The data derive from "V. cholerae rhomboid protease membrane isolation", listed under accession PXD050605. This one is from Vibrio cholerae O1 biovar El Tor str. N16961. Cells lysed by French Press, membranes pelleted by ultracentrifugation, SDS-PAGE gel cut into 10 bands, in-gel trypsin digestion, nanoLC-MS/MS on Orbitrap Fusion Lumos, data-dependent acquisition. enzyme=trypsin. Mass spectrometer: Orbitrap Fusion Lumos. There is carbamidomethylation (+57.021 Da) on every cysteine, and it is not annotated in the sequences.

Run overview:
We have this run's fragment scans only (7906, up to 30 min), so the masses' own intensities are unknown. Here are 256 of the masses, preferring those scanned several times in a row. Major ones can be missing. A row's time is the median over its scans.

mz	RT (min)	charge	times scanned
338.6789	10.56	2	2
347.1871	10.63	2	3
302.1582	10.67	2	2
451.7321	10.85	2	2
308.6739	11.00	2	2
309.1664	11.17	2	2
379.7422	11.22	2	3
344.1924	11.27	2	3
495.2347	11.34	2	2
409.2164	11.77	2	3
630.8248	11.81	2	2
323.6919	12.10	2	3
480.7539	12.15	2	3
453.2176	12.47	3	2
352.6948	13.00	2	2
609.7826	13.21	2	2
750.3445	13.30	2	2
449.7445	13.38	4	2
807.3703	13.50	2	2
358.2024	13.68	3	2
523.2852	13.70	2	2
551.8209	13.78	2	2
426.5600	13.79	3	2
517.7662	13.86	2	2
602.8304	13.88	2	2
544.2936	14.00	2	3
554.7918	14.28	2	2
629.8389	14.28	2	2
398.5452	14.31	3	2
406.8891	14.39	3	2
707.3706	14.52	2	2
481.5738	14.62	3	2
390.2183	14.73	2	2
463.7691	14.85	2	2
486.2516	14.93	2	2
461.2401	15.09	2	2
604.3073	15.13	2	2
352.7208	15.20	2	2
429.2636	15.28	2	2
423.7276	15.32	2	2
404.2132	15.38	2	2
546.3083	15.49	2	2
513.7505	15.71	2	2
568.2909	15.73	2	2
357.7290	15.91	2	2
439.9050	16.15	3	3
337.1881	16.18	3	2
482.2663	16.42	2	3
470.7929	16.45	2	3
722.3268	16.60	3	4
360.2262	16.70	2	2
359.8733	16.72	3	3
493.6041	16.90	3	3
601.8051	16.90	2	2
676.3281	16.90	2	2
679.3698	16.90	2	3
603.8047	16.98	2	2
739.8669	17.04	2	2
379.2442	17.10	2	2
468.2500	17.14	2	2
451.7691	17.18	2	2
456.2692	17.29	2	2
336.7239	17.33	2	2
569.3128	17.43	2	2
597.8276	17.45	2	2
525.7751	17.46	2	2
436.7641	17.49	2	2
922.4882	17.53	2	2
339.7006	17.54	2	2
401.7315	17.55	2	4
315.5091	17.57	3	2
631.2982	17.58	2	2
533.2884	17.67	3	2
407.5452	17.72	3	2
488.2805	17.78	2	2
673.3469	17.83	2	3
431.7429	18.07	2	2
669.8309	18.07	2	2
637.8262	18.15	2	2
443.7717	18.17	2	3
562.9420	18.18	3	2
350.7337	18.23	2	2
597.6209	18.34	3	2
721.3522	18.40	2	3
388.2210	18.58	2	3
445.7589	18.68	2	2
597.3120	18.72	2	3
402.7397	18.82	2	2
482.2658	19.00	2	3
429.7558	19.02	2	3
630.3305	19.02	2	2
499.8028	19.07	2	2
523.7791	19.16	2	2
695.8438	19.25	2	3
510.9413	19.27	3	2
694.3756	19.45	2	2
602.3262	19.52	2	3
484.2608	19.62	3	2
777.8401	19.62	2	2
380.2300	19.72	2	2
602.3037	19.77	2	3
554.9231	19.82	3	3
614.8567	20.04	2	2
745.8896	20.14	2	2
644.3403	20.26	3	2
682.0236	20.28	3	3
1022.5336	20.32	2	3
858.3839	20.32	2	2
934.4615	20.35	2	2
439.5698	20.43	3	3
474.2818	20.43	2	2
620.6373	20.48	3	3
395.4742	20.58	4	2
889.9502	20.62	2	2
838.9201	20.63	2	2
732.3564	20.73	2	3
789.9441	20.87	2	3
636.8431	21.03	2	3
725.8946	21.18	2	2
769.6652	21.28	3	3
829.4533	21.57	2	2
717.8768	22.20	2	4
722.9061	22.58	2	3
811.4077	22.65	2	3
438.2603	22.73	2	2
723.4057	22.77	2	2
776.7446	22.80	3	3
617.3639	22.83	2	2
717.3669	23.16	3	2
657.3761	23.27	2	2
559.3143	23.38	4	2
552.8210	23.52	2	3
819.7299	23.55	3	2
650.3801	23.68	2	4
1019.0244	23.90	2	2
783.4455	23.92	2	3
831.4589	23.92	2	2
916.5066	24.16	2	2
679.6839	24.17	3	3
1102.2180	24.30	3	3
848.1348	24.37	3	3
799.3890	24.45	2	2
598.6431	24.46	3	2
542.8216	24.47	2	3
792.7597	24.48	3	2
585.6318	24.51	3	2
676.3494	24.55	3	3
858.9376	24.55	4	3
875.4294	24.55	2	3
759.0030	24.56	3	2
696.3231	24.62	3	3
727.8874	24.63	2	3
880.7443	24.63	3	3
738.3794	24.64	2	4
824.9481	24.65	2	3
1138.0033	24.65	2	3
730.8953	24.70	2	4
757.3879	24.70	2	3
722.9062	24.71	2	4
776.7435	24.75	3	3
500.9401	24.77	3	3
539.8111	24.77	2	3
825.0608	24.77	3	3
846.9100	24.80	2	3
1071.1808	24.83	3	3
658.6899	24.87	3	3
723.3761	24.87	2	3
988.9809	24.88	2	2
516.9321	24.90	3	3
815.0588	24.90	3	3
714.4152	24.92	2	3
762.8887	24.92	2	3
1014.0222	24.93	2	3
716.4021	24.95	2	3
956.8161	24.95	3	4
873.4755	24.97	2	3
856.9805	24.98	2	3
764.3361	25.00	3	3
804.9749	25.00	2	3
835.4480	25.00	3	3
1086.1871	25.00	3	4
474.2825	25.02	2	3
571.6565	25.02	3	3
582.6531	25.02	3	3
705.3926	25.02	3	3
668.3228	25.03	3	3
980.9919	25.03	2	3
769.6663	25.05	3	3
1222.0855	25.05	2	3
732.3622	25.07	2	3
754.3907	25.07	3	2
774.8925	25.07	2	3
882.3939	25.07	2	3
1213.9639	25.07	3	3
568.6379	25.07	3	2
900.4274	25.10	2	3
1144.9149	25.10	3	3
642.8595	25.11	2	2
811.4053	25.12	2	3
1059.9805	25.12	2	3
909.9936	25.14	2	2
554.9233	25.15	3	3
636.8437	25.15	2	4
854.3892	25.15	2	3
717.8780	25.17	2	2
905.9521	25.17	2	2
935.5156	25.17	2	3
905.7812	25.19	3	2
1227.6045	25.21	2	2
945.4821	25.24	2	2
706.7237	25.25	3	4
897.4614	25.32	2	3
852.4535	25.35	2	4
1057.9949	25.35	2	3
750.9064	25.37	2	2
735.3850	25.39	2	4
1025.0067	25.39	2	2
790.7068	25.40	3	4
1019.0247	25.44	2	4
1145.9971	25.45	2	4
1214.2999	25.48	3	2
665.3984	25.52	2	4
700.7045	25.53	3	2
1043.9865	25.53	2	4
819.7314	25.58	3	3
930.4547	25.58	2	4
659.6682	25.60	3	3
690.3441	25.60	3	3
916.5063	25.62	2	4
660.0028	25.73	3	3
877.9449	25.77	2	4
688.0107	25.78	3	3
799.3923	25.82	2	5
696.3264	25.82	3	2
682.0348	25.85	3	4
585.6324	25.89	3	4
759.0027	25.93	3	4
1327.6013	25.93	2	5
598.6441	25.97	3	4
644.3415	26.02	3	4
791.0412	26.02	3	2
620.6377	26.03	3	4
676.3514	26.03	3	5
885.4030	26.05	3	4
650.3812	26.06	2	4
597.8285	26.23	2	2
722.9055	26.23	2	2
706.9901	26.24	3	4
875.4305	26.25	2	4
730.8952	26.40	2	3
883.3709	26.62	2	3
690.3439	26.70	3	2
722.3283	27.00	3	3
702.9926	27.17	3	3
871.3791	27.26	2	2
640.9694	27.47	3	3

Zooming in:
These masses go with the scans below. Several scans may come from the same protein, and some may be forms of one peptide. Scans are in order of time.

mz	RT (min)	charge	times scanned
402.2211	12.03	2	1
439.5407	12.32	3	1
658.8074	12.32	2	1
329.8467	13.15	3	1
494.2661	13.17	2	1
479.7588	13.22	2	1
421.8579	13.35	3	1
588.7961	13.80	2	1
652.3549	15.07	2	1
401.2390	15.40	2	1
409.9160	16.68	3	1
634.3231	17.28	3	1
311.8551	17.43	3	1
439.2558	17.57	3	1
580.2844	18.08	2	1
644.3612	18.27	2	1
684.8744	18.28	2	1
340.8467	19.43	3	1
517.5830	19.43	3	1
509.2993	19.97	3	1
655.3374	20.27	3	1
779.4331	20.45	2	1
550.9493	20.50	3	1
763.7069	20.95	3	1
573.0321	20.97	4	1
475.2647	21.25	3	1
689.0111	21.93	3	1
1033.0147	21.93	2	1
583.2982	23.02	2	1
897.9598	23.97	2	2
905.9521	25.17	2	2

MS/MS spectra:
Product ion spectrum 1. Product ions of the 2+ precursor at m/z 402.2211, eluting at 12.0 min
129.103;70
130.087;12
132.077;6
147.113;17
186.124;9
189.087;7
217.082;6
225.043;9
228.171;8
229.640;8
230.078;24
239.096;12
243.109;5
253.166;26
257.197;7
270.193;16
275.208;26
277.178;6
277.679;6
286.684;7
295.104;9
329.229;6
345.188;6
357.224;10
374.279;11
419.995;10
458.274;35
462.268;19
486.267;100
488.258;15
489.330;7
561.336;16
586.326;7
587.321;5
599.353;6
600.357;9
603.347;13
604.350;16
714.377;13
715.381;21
Assignment: NQVSISR
Estimated probability: 90%
Identified fragments: {"b2": 243.109, "y3-18": 357.224, "y4": 462.268, "y5": 561.336}
Likely co-fragmented peptide: LRSEIDNVKK, 3+, precursor 401.23. Ions: y1 147.113, b2 270.193, y2 275.208, y3 374.279, b4 486.267, b5 599.353, y5 603.347, b6 714.377

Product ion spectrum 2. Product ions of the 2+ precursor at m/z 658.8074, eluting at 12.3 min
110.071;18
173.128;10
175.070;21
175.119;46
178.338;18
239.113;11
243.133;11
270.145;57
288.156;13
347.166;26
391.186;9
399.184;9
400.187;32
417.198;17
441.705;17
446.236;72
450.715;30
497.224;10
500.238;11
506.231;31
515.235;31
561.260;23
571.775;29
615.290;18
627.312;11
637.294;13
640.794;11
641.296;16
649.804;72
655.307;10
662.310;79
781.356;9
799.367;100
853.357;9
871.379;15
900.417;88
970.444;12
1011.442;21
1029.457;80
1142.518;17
Assignment: SSIETHTDVGDR
Estimated probability: 99%
Identified fragments: {"Imm-H": 110.071, "b2": 175.070, "y1": 175.119, "internal TH": 239.113, "internal IE": 243.133, "b3-18": 270.145, "b3": 288.156, "y3": 347.166, "y7-18^2": 391.186, "b4-18": 399.184, "y7^2": 400.187, "b4": 417.198, "y8-18^2": 441.705, "y4": 446.236, "y8^2": 450.715, "b5-18": 500.238, "y9-18^2": 506.231, "y9^2": 515.235, "y5": 561.260, "y10^2": 571.775, "y11^2": 615.290, "a6": 627.312, "b6-18": 637.294, "precursor-18^2": 649.804, "b6": 655.307, "y6": 662.310, "y7-18": 781.356, "y7": 799.367, "b8-18": 853.357, "b8": 871.379, "y8": 900.417, "b9": 970.444, "y9-18": 1011.442, "y9": 1029.457}

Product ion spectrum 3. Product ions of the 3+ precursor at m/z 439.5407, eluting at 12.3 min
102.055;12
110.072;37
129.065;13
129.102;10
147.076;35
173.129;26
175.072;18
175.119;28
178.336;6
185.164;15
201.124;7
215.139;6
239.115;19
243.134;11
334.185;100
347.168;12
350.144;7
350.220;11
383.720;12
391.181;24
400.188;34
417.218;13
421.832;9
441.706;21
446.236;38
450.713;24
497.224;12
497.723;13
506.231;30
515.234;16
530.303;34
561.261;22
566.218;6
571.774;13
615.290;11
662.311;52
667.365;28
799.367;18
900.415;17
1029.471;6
Same neutral mass as scan 2, in a different charge state and at about the same time. Recurring here: that scan's y7, y7^2, y8, y8^2, y9, y9^2, y10^2 and y11^2.
Assignment: SSIETHTDVGDR
Estimated probability: 99%
Identified fragments: {"Imm-E": 102.055, "Imm-H": 110.072, "a2": 147.076, "internal SI-28": 173.129, "b2": 175.072, "y1": 175.119, "internal SI": 201.124, "internal IE-28": 215.139, "internal TH": 239.115, "internal IE": 243.134, "y3": 347.168, "y7-18^2": 391.181, "y7^2": 400.188, "y8-18^2": 441.706, "y4": 446.236, "y8^2": 450.713, "y9-18^2": 506.231, "y9^2": 515.234, "y5": 561.261, "y10^2": 571.774, "y11^2": 615.290, "y6": 662.311, "y7": 799.367, "y8": 900.415, "y9": 1029.471}
Likely co-fragmented peptide: LVHLQNR, 2+, precursor 440.26. Ions: b3 350.220, y3 417.218, y4 530.303, y5 667.365

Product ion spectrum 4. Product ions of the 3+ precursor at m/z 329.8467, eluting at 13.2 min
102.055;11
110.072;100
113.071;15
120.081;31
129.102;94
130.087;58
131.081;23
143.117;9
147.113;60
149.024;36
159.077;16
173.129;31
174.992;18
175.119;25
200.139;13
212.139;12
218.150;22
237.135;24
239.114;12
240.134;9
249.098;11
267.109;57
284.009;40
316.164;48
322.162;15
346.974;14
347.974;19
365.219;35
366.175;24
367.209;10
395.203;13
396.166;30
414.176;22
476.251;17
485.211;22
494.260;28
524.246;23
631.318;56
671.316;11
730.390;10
Assignment: VGTVHEFAK
Estimated probability: 99%
Identified fragments: {"Imm-E": 102.055, "Imm-H": 110.072, "Imm-F": 120.081, "a2": 129.102, "y1-17": 130.087, "internal GT-28": 131.081, "y1": 147.113, "internal GT": 159.077, "y2-18": 200.139, "y2": 218.150, "internal VH": 237.135, "internal HE-28": 239.114, "b3-18": 240.134, "internal HE-18": 249.098, "internal HE": 267.109, "y5^2": 316.164, "y3": 365.219, "internal VHE": 366.175, "internal GTVH": 395.203, "internal HEF-18": 396.166, "internal HEF": 414.176, "y4-18": 476.251, "internal HEFA": 485.211, "y4": 494.260, "y5": 631.318, "y6": 730.390}

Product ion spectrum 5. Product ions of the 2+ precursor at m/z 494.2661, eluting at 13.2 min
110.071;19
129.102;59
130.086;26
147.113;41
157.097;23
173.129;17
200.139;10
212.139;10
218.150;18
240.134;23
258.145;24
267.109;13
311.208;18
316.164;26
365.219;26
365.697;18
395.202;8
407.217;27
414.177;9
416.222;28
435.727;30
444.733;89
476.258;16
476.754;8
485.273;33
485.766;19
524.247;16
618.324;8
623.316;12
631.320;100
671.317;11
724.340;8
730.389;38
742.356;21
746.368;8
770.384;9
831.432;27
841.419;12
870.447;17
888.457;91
The same neutral mass as scan 4, in a different charge state and at about the same time. Shared peaks include scan 4's y1, y2, y3, y5, y5^2 and y6.
Assignment: VGTVHEFAK
Estimated probability: 99%
Identified fragments: {"Imm-H": 110.071, "a2": 129.102, "y1-17": 130.086, "y1": 147.113, "b2": 157.097, "y2-18": 200.139, "y2": 218.150, "b3-18": 240.134, "b3": 258.145, "internal HE": 267.109, "y5^2": 316.164, "y3": 365.219, "y6^2": 365.697, "internal GTVH": 395.202, "y7-18^2": 407.217, "internal HEF": 414.177, "y7^2": 416.222, "y8-18^2": 435.727, "y8^2": 444.733, "b5-18": 476.258, "b6": 623.316, "y5": 631.320, "y6": 730.389, "b7": 770.384, "y7": 831.432, "b8": 841.419, "y8-18": 870.447, "y8": 888.457}

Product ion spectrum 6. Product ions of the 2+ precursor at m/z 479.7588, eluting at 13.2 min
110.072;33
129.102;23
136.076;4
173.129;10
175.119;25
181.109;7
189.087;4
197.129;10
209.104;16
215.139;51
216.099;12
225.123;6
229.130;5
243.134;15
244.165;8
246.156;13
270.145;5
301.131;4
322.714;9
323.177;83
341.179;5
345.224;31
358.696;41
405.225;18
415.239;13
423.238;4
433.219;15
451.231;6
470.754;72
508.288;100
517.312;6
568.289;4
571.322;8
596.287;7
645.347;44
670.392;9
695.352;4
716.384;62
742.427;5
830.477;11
Assignment: ELAHYVAR
Estimated probability: 99%
Identified fragments: {"Imm-H": 110.072, "Imm-Y": 136.076, "y1": 175.119, "internal AH-28": 181.109, "internal AH": 209.104, "a2": 215.139, "b2-18": 225.123, "y2-17": 229.130, "b2": 243.134, "y2": 246.156, "internal HY": 301.131, "y5^2": 323.177, "y3": 345.224, "y6^2": 358.696, "y7^2": 415.239, "a4": 423.238, "b4-18": 433.219, "b4": 451.231, "precursor-18^2": 470.754, "y4": 508.288, "b5-18": 596.287, "y5": 645.347, "b6-18": 695.352, "y6": 716.384}

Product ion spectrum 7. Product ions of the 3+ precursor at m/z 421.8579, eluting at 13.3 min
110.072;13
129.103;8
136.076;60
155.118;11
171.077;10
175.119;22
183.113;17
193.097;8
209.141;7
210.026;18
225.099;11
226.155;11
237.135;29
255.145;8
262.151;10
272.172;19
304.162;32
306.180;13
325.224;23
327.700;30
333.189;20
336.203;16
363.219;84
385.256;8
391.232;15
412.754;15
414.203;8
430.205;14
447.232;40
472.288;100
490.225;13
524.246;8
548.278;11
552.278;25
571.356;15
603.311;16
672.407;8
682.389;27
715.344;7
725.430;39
Assignment: ESGYSHIADER
Estimated probability: 99%
Identified fragments: {"Imm-H": 110.072, "Imm-Y": 136.076, "y1": 175.119, "y2": 304.162, "y7^2": 414.203, "y4": 490.225, "y9^2": 524.246, "y5": 603.311}
Likely co-fragmented peptide: VHVTDYTNASR, 3+, precursor 421.54. Ions: b2 237.135, y2 262.151, y3 333.189, b3 336.203, y4 447.232, y5 548.278, b5 552.278, b6 715.344

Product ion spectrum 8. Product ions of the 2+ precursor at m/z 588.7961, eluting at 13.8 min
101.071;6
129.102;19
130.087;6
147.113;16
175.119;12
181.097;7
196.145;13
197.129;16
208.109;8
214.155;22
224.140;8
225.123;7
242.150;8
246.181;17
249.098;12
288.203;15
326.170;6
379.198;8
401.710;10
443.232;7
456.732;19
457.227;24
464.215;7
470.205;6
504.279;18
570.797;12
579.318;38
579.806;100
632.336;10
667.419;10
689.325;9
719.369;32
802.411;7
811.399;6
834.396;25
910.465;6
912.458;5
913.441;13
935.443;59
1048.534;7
Assignment: QLTDSQSEIR
Estimated probability: 99%
Identified fragments: {"a1": 101.071, "y1": 175.119, "a2": 214.155, "b2-18": 224.140, "b2-17": 225.123, "b2": 242.150, "y2": 288.203, "b3-17": 326.170, "y4": 504.279, "y5": 632.336, "y6": 719.369, "y7": 834.396, "y8": 935.443, "y9": 1048.534}

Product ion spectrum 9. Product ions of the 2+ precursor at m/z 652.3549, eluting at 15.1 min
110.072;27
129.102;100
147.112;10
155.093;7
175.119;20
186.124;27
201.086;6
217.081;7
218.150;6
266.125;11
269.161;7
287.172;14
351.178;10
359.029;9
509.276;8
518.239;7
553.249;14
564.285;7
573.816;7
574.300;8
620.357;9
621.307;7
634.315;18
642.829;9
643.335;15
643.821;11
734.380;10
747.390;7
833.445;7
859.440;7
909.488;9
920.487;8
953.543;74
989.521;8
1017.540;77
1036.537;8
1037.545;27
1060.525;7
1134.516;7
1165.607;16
Assignment: TGKPSVIAM[+15.9949]VER
Estimated probability: 99%
Identified fragments: {"y1": 175.119, "b3-18": 269.161, "b3": 287.172, "y9^2": 509.276, "precursor-64^2": 620.357, "y5": 621.307, "y6": 734.380, "y7": 833.445, "y8": 920.487, "y9-64": 953.543, "y9": 1017.540}

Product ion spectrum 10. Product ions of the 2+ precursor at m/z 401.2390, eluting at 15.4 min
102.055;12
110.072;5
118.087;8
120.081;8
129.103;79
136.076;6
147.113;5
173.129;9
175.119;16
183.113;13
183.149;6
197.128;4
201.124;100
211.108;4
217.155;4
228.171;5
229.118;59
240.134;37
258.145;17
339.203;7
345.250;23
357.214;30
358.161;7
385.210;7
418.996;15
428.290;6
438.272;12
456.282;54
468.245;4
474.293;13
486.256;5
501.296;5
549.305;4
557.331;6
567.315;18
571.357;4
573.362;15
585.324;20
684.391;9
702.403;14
Assignment: EVVDVLK
Estimated probability: 60%
Lower-ranked matches: VEALIEK (10%); VEVDVLK (5%)
Identified fragments, taking the likeliest candidate: {"a1": 102.055, "y1-18": 129.103, "y1": 147.113, "a2": 201.124, "b2-18": 211.108, "b2": 229.118, "y4-18": 456.282, "y4": 474.293, "y5": 573.362}

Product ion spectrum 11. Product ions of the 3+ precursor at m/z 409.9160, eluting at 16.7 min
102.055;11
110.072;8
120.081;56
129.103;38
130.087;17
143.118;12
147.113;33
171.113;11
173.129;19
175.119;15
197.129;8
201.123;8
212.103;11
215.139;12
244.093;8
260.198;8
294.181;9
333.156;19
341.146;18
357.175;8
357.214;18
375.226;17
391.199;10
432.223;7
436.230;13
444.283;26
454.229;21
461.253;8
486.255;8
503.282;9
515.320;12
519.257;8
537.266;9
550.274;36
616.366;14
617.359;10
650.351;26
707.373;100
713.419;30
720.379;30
Assignment: KTTLAPNELIK
Estimated probability: 99%
Identified fragments: {"Imm-E": 102.055, "y1-18": 129.103, "y1-17": 130.087, "y1": 147.113, "y2": 260.198, "internal PNE": 341.146, "internal NEL": 357.175, "y6^2": 357.214, "b4": 444.283, "internal PNEL": 454.229, "b5": 515.320, "y5": 616.366, "y6": 713.419}
Likely co-fragmented peptide: LGFQVEK, 2+, precursor 410.73. Ions: b2 171.113, y3 375.226, y4 503.282, y5 650.351, y6 707.373

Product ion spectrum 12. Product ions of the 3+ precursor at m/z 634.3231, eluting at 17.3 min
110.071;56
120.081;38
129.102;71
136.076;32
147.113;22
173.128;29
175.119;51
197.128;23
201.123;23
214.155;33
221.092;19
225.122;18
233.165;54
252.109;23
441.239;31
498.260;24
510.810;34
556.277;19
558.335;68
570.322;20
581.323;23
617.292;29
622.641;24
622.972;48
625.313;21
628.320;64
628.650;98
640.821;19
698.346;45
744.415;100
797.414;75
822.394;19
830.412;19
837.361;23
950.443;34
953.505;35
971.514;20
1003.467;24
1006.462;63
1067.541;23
Assignment: QINHQAVDNHWQALAR
Estimated probability: 90%
Identified fragments: {"Imm-H": 110.071, "y1": 175.119, "a2": 214.155, "b2-17": 225.122, "internal NH": 252.109, "y7^2": 441.239, "y8^2": 498.260, "y5": 558.335, "precursor-18^3": 628.320, "precursor-17^3": 628.650, "y11^2": 640.821, "y6": 744.415, "y14^2": 830.412, "b9-17": 1003.467}

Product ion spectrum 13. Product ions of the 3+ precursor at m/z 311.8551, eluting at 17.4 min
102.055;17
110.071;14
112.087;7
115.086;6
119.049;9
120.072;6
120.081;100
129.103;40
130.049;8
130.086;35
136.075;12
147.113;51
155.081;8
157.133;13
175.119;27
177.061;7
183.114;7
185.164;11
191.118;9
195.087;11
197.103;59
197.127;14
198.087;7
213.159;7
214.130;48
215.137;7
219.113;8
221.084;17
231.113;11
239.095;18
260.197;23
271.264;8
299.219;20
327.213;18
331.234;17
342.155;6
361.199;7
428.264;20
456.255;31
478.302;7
Assignment: GRIEFALK
Estimated probability: 95%
Identified fragments: {"Imm-E": 102.055, "Imm-R-17": 112.087, "Imm-F": 120.081, "y1-18": 129.103, "y1-17": 130.086, "y1": 147.113, "internal FA-28": 191.118, "b2-17": 197.103, "b2": 214.130, "internal FA": 219.113, "y2": 260.197, "a3": 299.219, "b3": 327.213, "y3": 331.234, "a4": 428.264, "b4": 456.255, "y4": 478.302}

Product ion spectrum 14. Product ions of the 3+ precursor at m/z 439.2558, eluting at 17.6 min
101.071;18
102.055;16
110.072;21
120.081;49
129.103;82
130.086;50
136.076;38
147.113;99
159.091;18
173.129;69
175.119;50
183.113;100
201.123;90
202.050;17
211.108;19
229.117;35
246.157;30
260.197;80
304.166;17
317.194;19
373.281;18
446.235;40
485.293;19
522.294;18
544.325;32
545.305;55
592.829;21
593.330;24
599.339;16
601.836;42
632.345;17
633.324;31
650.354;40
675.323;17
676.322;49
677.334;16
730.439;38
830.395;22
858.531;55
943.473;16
Assignment: LDTQKEDLLLK
Estimated probability: 99%
Identified fragments: {"Imm-Q": 101.071, "Imm-E": 102.055, "y1-18": 129.103, "y1-17": 130.086, "y1": 147.113, "a2": 201.123, "b2-18": 211.108, "b2": 229.117, "y2": 260.197, "y3": 373.281, "y9^2": 544.325, "y10-18^2": 592.829, "y10-18^2 isotope": 593.330, "y10^2": 601.836, "y6": 730.439, "b7": 830.395, "y7": 858.531, "b8": 943.473}

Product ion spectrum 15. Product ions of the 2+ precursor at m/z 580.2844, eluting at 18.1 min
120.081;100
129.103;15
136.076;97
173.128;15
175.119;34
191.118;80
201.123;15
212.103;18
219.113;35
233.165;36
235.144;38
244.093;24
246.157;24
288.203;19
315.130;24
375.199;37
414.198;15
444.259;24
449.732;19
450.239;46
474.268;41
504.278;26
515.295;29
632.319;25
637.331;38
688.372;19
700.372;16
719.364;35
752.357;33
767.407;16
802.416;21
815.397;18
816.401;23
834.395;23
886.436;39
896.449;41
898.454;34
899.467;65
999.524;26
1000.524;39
Relative to scan 8, the neutral mass is about 17.02 Da lighter. Recurring here: scan 8's y1, y2, y4, y6 and y7.
Assignment: [-17.0265]-QLTDSQSEIR
Estimated probability: 90%
Identified fragments: {"y1": 175.119, "y2": 288.203, "y4": 504.278, "y6": 719.364, "y7": 834.395}

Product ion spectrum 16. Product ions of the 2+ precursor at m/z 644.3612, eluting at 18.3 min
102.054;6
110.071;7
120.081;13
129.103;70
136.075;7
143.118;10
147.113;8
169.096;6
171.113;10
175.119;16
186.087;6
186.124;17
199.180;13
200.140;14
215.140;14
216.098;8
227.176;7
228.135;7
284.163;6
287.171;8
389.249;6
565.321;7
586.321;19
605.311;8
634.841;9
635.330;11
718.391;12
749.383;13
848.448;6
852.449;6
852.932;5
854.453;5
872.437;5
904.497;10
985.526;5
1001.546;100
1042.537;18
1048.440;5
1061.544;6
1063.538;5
Relative to scan 9, this peptide measures about 15.99 Da lighter. Shared peaks include that scan's b3 and y1. Moved by the same mass: scan 9's y5 to 605.311, y6 to 718.391, y8 to 904.497, y9 to 1001.546.
Assignment: TGKPSVIAMVER
Estimated probability: 99%
Identified fragments: {"Imm-E": 102.054, "y1": 175.119, "internal PSV": 284.163, "b3": 287.171, "y10^2": 565.321, "y5": 605.311, "y6": 718.391, "y8": 904.497, "y9": 1001.546}
Likely co-fragmented peptide: LLSQVYPPTSGK, 2+, precursor 645.36. Ions: y1 147.113, b2 227.176, y6 586.321, y7 749.383, y8 848.448, y10 1063.538

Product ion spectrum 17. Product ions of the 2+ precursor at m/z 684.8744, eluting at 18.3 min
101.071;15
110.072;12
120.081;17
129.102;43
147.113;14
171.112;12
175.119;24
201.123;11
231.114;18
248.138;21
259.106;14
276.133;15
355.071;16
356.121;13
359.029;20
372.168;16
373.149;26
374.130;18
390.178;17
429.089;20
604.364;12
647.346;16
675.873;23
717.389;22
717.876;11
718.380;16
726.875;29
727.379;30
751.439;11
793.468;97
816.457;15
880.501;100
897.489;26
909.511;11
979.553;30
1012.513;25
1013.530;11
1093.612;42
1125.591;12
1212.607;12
Assignment: QFNVSPATIHVR
Estimated probability: 90%
Identified fragments: {"a1": 101.071, "Imm-H": 110.072, "Imm-F": 120.081, "y1": 175.119, "a2": 248.138, "b2-17": 259.106, "b2": 276.133, "b3-18": 372.168, "b3-17": 373.149, "b3": 390.178, "precursor-18^2": 675.873, "y7": 793.468, "y8": 880.501, "y10": 1093.612}

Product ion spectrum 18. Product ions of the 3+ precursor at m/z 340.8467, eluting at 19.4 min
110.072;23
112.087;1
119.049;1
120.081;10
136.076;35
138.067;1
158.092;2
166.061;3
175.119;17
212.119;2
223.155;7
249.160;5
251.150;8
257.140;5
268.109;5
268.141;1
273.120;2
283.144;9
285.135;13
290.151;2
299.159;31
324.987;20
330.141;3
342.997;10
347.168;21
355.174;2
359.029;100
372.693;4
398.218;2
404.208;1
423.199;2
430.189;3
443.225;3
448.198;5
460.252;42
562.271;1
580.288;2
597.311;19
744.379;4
Assignment: LYFHLGDR
Estimated probability: 99%
Identified fragments: {"Imm-H": 110.072, "Imm-R-17": 112.087, "Imm-F": 120.081, "Imm-Y": 136.076, "y1-17": 158.092, "y1": 175.119, "internal HL-28": 223.155, "a2": 249.160, "internal HL": 251.150, "internal FH-28": 257.140, "y2-17": 273.120, "internal FH": 285.135, "y5^2": 299.159, "y3-17": 330.141, "y3": 347.168, "y6^2": 372.693, "internal FHL": 398.218, "internal HLGD": 423.199, "y4-17": 443.225, "internal YFH": 448.198, "y4": 460.252, "y5-17": 580.288, "y5": 597.311, "y6": 744.379}

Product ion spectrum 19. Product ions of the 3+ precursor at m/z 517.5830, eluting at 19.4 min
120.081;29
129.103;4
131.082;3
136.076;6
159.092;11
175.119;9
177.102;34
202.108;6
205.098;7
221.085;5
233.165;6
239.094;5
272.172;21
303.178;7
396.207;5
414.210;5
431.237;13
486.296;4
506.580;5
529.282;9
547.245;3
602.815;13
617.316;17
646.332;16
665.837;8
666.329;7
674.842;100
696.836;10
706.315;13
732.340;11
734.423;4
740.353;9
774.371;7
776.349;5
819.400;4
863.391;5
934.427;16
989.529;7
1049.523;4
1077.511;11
Assignment: ASFREDLDWQQR
Estimated probability: 99%
Identified fragments: {"Imm-F": 120.081, "a2": 131.082, "Imm-W": 159.092, "y1": 175.119, "y2": 303.178, "y3-17": 414.210, "y3": 431.237, "y4": 617.316, "y10^2": 696.836, "b6": 706.315, "y5": 732.340, "y11^2": 740.353, "b7": 819.400, "b8": 934.427}

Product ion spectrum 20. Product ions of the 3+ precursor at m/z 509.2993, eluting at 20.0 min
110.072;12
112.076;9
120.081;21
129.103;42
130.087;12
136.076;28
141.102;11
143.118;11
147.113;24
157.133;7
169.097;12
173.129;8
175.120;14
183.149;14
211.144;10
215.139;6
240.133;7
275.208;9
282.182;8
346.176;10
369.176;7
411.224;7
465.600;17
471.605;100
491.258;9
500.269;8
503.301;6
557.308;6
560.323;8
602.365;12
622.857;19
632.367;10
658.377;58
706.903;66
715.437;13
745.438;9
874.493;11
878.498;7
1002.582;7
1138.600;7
Assignment: LPALEKELEEVKK
Estimated probability: 99%
Identified fragments: {"y1-18": 129.103, "y1-17": 130.087, "internal PA-28": 141.102, "y1": 147.113, "internal PA": 169.097, "a2": 183.149, "b2": 211.144, "y2": 275.208, "b3": 282.182, "internal PALE": 411.224, "y12^3": 471.605, "internal LEKE": 500.269, "precursor-18^3": 503.301, "y9-18^2": 557.308, "y10^2": 622.857, "y5": 632.367, "y11^2": 658.377, "y12^2": 706.903, "y6": 745.438, "y7": 874.493, "y8": 1002.582}

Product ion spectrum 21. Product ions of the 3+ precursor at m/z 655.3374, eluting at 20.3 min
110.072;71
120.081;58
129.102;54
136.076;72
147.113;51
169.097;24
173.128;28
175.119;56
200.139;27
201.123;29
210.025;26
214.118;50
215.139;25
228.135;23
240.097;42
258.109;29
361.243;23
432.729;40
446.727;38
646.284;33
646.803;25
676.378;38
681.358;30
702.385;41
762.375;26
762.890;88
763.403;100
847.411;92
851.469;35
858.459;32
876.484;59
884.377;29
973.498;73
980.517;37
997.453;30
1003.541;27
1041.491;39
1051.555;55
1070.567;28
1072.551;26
Assignment: FGGHIVSGHVDGVGEIVER
Estimated probability: 90%
Identified fragments: {"Imm-H": 110.072, "Imm-F": 120.081, "y1": 175.119, "internal GVG": 214.118, "b9^2": 446.727, "y6": 702.385, "y8": 858.459, "y9": 973.498, "y10": 1072.551}

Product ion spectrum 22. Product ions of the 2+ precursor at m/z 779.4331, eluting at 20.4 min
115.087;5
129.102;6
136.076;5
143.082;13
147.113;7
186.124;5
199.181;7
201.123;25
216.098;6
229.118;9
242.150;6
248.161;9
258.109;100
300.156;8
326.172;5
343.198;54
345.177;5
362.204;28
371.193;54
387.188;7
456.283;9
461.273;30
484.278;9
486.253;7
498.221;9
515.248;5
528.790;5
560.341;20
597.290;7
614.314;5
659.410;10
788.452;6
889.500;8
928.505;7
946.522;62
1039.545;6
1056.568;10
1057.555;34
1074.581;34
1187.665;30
Assignment: AADIIQGTEVVVNTK
Estimated probability: 90%
Identified fragments: {"a2": 115.087, "y1-18": 129.102, "b2": 143.082, "y1": 147.113, "internal DI-28": 201.123, "internal NT": 216.098, "internal DI": 229.118, "internal IQ": 242.150, "y2": 248.161, "b3": 258.109, "internal ADI": 300.156, "a4": 343.198, "y3-17": 345.177, "y3": 362.204, "b4": 371.193, "internal GTEV": 387.188, "a5": 456.283, "y4": 461.273, "b5": 484.278, "y10-18^2": 528.790, "y5": 560.341, "y6": 659.410, "y7": 788.452, "y8": 889.500, "y9-18": 928.505, "y9": 946.522, "y10-18": 1056.568, "y10-17": 1057.555, "y10": 1074.581, "y11": 1187.665}

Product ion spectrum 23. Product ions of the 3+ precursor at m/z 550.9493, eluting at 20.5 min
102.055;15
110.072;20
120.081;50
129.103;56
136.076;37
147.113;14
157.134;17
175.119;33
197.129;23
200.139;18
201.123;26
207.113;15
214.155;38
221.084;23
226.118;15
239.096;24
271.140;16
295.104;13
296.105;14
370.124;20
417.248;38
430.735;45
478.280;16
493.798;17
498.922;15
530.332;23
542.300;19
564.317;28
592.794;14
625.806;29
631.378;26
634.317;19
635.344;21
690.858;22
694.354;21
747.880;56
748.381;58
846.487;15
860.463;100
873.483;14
Assignment: ALEHIPDDETLLER
Estimated probability: 90%
Identified fragments: {"Imm-E": 102.055, "Imm-H": 110.072, "a2": 157.134, "y1": 175.119, "b4^2": 226.118, "y3": 417.248, "y4": 530.332, "b5": 564.317, "y5": 631.378}

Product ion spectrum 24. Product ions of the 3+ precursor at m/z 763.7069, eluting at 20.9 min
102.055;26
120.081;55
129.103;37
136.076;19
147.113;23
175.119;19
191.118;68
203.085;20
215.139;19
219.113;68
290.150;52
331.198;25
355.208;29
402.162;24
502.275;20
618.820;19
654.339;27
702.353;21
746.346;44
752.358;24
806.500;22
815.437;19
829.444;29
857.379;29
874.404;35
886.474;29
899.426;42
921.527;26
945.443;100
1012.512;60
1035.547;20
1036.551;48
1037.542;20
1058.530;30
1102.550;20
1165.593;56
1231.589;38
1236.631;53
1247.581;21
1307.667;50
Assignment: MALKEELASEEIAQDEFHAK
Estimated probability: 99%
Identified fragments: {"Imm-E": 102.055, "Imm-F": 120.081, "y1-18": 129.103, "y1": 147.113, "b2": 203.085, "y3": 355.208, "y4": 502.275, "b6": 702.353, "y6": 746.346, "b7": 815.437, "y7-17": 857.379, "y7": 874.404, "b8": 886.474, "y8": 945.443, "y9": 1058.530, "b10": 1102.550, "b11": 1231.589}

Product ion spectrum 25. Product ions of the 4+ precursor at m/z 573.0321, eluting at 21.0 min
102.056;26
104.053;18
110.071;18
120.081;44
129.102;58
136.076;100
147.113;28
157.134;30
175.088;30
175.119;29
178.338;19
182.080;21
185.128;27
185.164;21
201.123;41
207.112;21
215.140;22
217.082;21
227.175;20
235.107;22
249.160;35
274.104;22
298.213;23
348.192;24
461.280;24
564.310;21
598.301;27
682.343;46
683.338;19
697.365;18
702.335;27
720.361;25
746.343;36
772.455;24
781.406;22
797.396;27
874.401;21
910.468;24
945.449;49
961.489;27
Same neutral mass as scan 24, at another charge and at about the same time. Recurring here: that scan's y1, y6, y7 and y8.
Assignment: MALKEELASEEIAQDEFHAK
Estimated probability: 90%
Identified fragments: {"Imm-E": 102.056, "Imm-M": 104.053, "Imm-H": 110.071, "Imm-F": 120.081, "y1-18": 129.102, "y1": 147.113, "a2": 175.088, "y2-17": 201.123, "b6": 702.335, "y6": 746.343, "y7": 874.401, "y8": 945.449}

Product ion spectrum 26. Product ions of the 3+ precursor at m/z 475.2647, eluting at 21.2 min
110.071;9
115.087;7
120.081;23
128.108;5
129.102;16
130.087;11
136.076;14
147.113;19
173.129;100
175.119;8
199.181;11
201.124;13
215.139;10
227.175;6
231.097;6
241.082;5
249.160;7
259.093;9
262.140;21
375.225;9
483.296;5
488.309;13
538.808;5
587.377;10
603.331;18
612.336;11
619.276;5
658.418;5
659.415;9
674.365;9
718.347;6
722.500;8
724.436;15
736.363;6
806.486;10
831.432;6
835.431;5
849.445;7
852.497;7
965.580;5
Assignment: SIEELQHVLIDK
Estimated probability: 99%
Identified fragments: {"Imm-H": 110.071, "y1-18": 129.102, "y1-17": 130.087, "y1": 147.113, "a2": 173.129, "internal LI-28": 199.181, "b2": 201.124, "internal LI": 227.175, "internal EE-28": 231.097, "internal EE-18": 241.082, "internal EE": 259.093, "y2": 262.140, "y3": 375.225, "y8^2": 483.296, "y4": 488.309, "y9-18^2": 538.808, "y5": 587.377, "y10-18^2": 603.331, "y10^2": 612.336, "y6": 724.436, "y7": 852.497, "y8": 965.580}

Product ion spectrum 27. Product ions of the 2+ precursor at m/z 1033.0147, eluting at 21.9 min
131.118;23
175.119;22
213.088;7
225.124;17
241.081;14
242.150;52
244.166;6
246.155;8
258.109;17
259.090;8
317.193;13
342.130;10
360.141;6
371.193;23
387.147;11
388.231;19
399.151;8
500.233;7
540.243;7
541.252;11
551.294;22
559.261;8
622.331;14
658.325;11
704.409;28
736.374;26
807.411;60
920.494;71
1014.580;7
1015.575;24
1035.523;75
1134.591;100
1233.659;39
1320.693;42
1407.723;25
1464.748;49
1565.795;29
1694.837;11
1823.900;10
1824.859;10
Assignment: LQEETGSSVVDIANAYAAAR
Estimated probability: 99%
Identified fragments: {"y1": 175.119, "b2-17": 225.124, "b2": 242.150, "y2": 246.155, "internal QE": 258.109, "y3": 317.193, "internal EET-18": 342.130, "internal EET": 360.141, "b3": 371.193, "y4": 388.231, "b4": 500.233, "y5": 551.294, "y6": 622.331, "y7": 736.374, "y8": 807.411, "y9": 920.494, "y10": 1035.523, "y11": 1134.591, "y12": 1233.659, "y13": 1320.693, "y14": 1407.723, "y15": 1464.748, "y16": 1565.795, "y17": 1694.837}

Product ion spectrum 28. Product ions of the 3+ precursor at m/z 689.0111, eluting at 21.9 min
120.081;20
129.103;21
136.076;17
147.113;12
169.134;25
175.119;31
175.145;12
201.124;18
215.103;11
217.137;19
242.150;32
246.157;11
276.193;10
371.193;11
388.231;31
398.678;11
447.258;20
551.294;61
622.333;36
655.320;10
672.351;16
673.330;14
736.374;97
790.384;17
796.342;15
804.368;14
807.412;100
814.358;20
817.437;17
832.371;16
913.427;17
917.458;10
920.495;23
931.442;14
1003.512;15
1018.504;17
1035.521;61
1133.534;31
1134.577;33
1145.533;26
Same neutral mass as scan 27, at another charge and at about the same time. The peaks in common include scan 27's y2, y4, y5, y6, y7, y8, y9 and y10.
Assignment: LQEETGSSVVDIANAYAAAR
Estimated probability: 99%
Identified fragments: {"Imm-Y": 136.076, "y1": 175.119, "internal VD": 215.103, "b2": 242.150, "y2": 246.157, "b3": 371.193, "y4": 388.231, "y5": 551.294, "y6": 622.333, "y7": 736.374, "y8-17": 790.384, "y8": 807.412, "b8-18": 814.358, "b8": 832.371, "b9-18": 913.427, "y9": 920.495, "b9": 931.442, "y10-17": 1018.504, "y10": 1035.521, "b11": 1145.533}

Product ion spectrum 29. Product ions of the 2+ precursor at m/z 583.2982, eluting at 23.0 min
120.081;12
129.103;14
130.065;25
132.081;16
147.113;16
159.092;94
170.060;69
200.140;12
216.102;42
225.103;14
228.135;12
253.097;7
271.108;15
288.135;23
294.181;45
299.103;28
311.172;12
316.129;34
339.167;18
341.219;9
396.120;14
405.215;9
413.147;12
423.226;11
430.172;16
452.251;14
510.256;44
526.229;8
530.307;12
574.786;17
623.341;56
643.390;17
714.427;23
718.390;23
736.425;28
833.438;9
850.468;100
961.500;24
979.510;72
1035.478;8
Assignment: WENILSEFK
Estimated probability: 99%
Identified fragments: {"Imm-F": 120.081, "y1-18": 129.103, "y1": 147.113, "Imm-W": 159.092, "internal NI-28": 200.140, "internal NI": 228.135, "a2": 288.135, "y2": 294.181, "b2": 316.129, "internal NIL": 341.219, "y3-18": 405.215, "b3-17": 413.147, "y3": 423.226, "b3": 430.172, "y4": 510.256, "b4-17": 526.229, "precursor-17^2": 574.786, "y5": 623.341, "y6": 736.425, "y7-17": 833.438, "y7": 850.468, "y8-18": 961.500, "y8": 979.510}

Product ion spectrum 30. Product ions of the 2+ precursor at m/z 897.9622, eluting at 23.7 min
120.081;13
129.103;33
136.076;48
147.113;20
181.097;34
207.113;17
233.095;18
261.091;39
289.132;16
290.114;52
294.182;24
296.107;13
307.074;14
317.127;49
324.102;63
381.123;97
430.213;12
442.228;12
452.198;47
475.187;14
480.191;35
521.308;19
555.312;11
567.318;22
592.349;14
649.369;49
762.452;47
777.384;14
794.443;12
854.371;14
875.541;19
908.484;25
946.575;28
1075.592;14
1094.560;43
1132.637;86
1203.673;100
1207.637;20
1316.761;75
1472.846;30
Assignment: MEVDLLWNGGIGTYVK
Estimated probability: 99%
Identified fragments: {"y1-18": 129.103, "Imm-Y": 136.076, "y1": 147.113, "a2": 233.095, "b2": 261.091, "b4": 475.187, "y5": 567.318, "y8": 794.443, "y9": 908.484, "y10": 1094.560, "y11": 1207.637}
Likely co-fragmented peptide: YCGVIAGEAILGANIFK, 2+, precursor 898.47. Ions: y2 294.182, b2 324.102, b3 381.123, b4 480.191, y4 521.308, y5 592.349, y6 649.369, y7 762.452, y8 875.541, y9 946.575, y11 1132.637, y12 1203.673, y13 1316.761, y15 1472.846

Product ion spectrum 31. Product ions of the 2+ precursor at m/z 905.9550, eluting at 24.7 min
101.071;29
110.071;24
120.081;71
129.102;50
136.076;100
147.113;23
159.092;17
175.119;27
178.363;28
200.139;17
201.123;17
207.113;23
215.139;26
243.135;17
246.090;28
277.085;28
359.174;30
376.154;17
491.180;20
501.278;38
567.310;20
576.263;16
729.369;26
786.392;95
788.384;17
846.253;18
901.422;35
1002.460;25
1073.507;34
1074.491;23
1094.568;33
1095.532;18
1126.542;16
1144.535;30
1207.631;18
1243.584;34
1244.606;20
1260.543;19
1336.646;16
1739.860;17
Compared with scan 30, this peptide measures about 15.99 Da heavier. Recurring here: scan 30's y1, y5 and y10. Shifted by that mass: scan 30's b2 to 277.085, b4 to 491.180.
Assignment: M[+15.9949]EVDLLWNGGIGTYVK
Estimated probability: 99%
Identified fragments: {"y1-18": 129.102, "Imm-Y": 136.076, "y1": 147.113, "Imm-W": 159.092, "b2": 277.085, "b3": 376.154, "b4": 491.180, "y5": 567.310, "b9": 1074.491, "y10": 1094.568, "b11": 1244.606}
Likely co-fragmented peptide: NMITGAAQMDGGILVVAATDGPMPQTR, 3+, precursor 905.78. Ions: y1 175.119, b2 246.090, b3 359.174, y4 501.278, y6 729.369, y7 786.392, y8 901.422, y9 1002.460, y10 1073.507, y11 1144.535

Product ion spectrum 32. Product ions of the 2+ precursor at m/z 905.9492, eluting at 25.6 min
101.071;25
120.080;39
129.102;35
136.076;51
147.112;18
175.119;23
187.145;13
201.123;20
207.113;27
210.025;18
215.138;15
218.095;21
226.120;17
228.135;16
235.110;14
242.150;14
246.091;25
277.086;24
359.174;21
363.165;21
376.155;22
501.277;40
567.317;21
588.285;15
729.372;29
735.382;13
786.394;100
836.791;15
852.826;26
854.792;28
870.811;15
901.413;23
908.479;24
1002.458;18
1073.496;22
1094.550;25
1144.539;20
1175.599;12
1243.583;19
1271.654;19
Same precursor as scan 31. Recurring here: that scan's b2, b3, y1, y5 and y10.
Assignment: M[+15.9949]EVDLLWNGGIGTYVK
Estimated probability: 90%
Identified fragments: {"y1-18": 129.102, "Imm-Y": 136.076, "y1": 147.112, "b2": 277.086, "b3": 376.155, "y5": 567.317, "y9": 908.479, "y10": 1094.550}
Likely co-fragmented peptide: NMITGAAQMDGGILVVAATDGPMPQTR, 3+, precursor 905.78. Ions: y1 175.119, b2 246.091, b3 359.174, y4 501.277, b6 588.285, y6 729.372, y7 786.394, y8 901.413, y10 1073.496, y11 1144.539

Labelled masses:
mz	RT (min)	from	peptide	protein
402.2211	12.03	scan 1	NQVSISR	Uncharacterized protein (Q9KRZ1)
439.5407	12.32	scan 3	SSIETHTDVGDR	Uncharacterized protein (Q9KRZ1)
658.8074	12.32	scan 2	SSIETHTDVGDR	Uncharacterized protein (Q9KRZ1)
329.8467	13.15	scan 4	VGTVHEFAK	Uncharacterized protein (Q9KRZ1)
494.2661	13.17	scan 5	VGTVHEFAK	Uncharacterized protein (Q9KRZ1)
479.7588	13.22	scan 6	ELAHYVAR	Uncharacterized protein (Q9KRZ1)
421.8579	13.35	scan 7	ESGYSHIADER	SH3b domain-containing protein (Q9KPC9)
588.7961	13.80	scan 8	QLTDSQSEIR	SH3b domain-containing protein (Q9KPC9)
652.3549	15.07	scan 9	TGKPSVIAM[+15.9949]VER	Uncharacterized protein (Q9KRZ1)
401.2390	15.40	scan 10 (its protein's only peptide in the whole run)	EVVDVLK (uncertain)	ornithine decarboxylase (Q9KKN9), if the peptide is right (rests on one peptide)
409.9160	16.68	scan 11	KTTLAPNELIK	Uncharacterized protein (Q9KRZ1)
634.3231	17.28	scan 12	QINHQAVDNHWQALAR	Uncharacterized protein (Q9KRZ1)
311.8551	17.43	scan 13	GRIEFALK	Uncharacterized protein (Q9KRZ1)
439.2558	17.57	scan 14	LDTQKEDLLLK	SH3b domain-containing protein (Q9KPC9)
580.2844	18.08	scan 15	[-17.0265]-QLTDSQSEIR	SH3b domain-containing protein (Q9KPC9)
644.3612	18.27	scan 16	TGKPSVIAMVER	Uncharacterized protein (Q9KRZ1)
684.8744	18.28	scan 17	QFNVSPATIHVR	Transcriptional regulator AsnC (Q9KVR8)
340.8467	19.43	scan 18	LYFHLGDR	Uncharacterized protein (Q9KRZ1)
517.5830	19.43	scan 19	ASFREDLDWQQR	Uncharacterized protein (Q9KRZ1)
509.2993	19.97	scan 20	LPALEKELEEVKK	SH3b domain-containing protein (Q9KPC9)
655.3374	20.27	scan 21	FGGHIVSGHVDGVGEIVER	Riboflavin synthase (Q9KPU2)
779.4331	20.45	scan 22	AADIIQGTEVVVNTK	Transcriptional regulator AsnC (Q9KVR8)
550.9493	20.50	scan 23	ALEHIPDDETLLER	Uncharacterized protein (Q9KRZ1)
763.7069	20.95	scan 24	MALKEELASEEIAQDEFHAK	Uncharacterized protein (Q9KRZ1)
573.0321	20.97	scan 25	MALKEELASEEIAQDEFHAK	Uncharacterized protein (Q9KRZ1)
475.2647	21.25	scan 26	SIEELQHVLIDK	Transcriptional regulator AsnC (Q9KVR8)
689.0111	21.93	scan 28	LQEETGSSVVDIANAYAAAR	Uncharacterized protein (Q9KRZ1)
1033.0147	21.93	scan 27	LQEETGSSVVDIANAYAAAR	Uncharacterized protein (Q9KRZ1)
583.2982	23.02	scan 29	WENILSEFK	Uncharacterized protein (Q9KRZ1)
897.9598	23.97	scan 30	MEVDLLWNGGIGTYVK	Uncharacterized protein (Q9KRZ1)
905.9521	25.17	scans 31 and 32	M[+15.9949]EVDLLWNGGIGTYVK	Uncharacterized protein (Q9KRZ1)

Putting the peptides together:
- Scans 1, 2, 3, 4, 5, 6, 9, 11, 12, 13, 16, 18, 19, 23, 24, 25, 27, 28, 29, 30, 31 and 32: 15 peptides of Uncharacterized protein (VC_1492, Q9KRZ1). These scans cover residues 1071-1081, 1086-1113, 1142-1149, 1247-1260, 1281-1300, 1348-1367, 1414-1425, 1464-1471, 1498-1505, 1514-1541 and 1570-1594 of its 1613 residues.
- Scans 7, 8, 14, 15 and 20: 4 peptides of SH3b domain-containing protein (VC_2443, Q9KPC9). These scans cover residues 60-70, 91-103, 143-152 and 158-168 of its 202 residues.
- Scans 17, 22 and 26: 3 peptides of Transcriptional regulator AsnC (VC_0071, Q9KVR8). These scans cover residues 32-43, 49-63 and 116-127 of its 153 residues.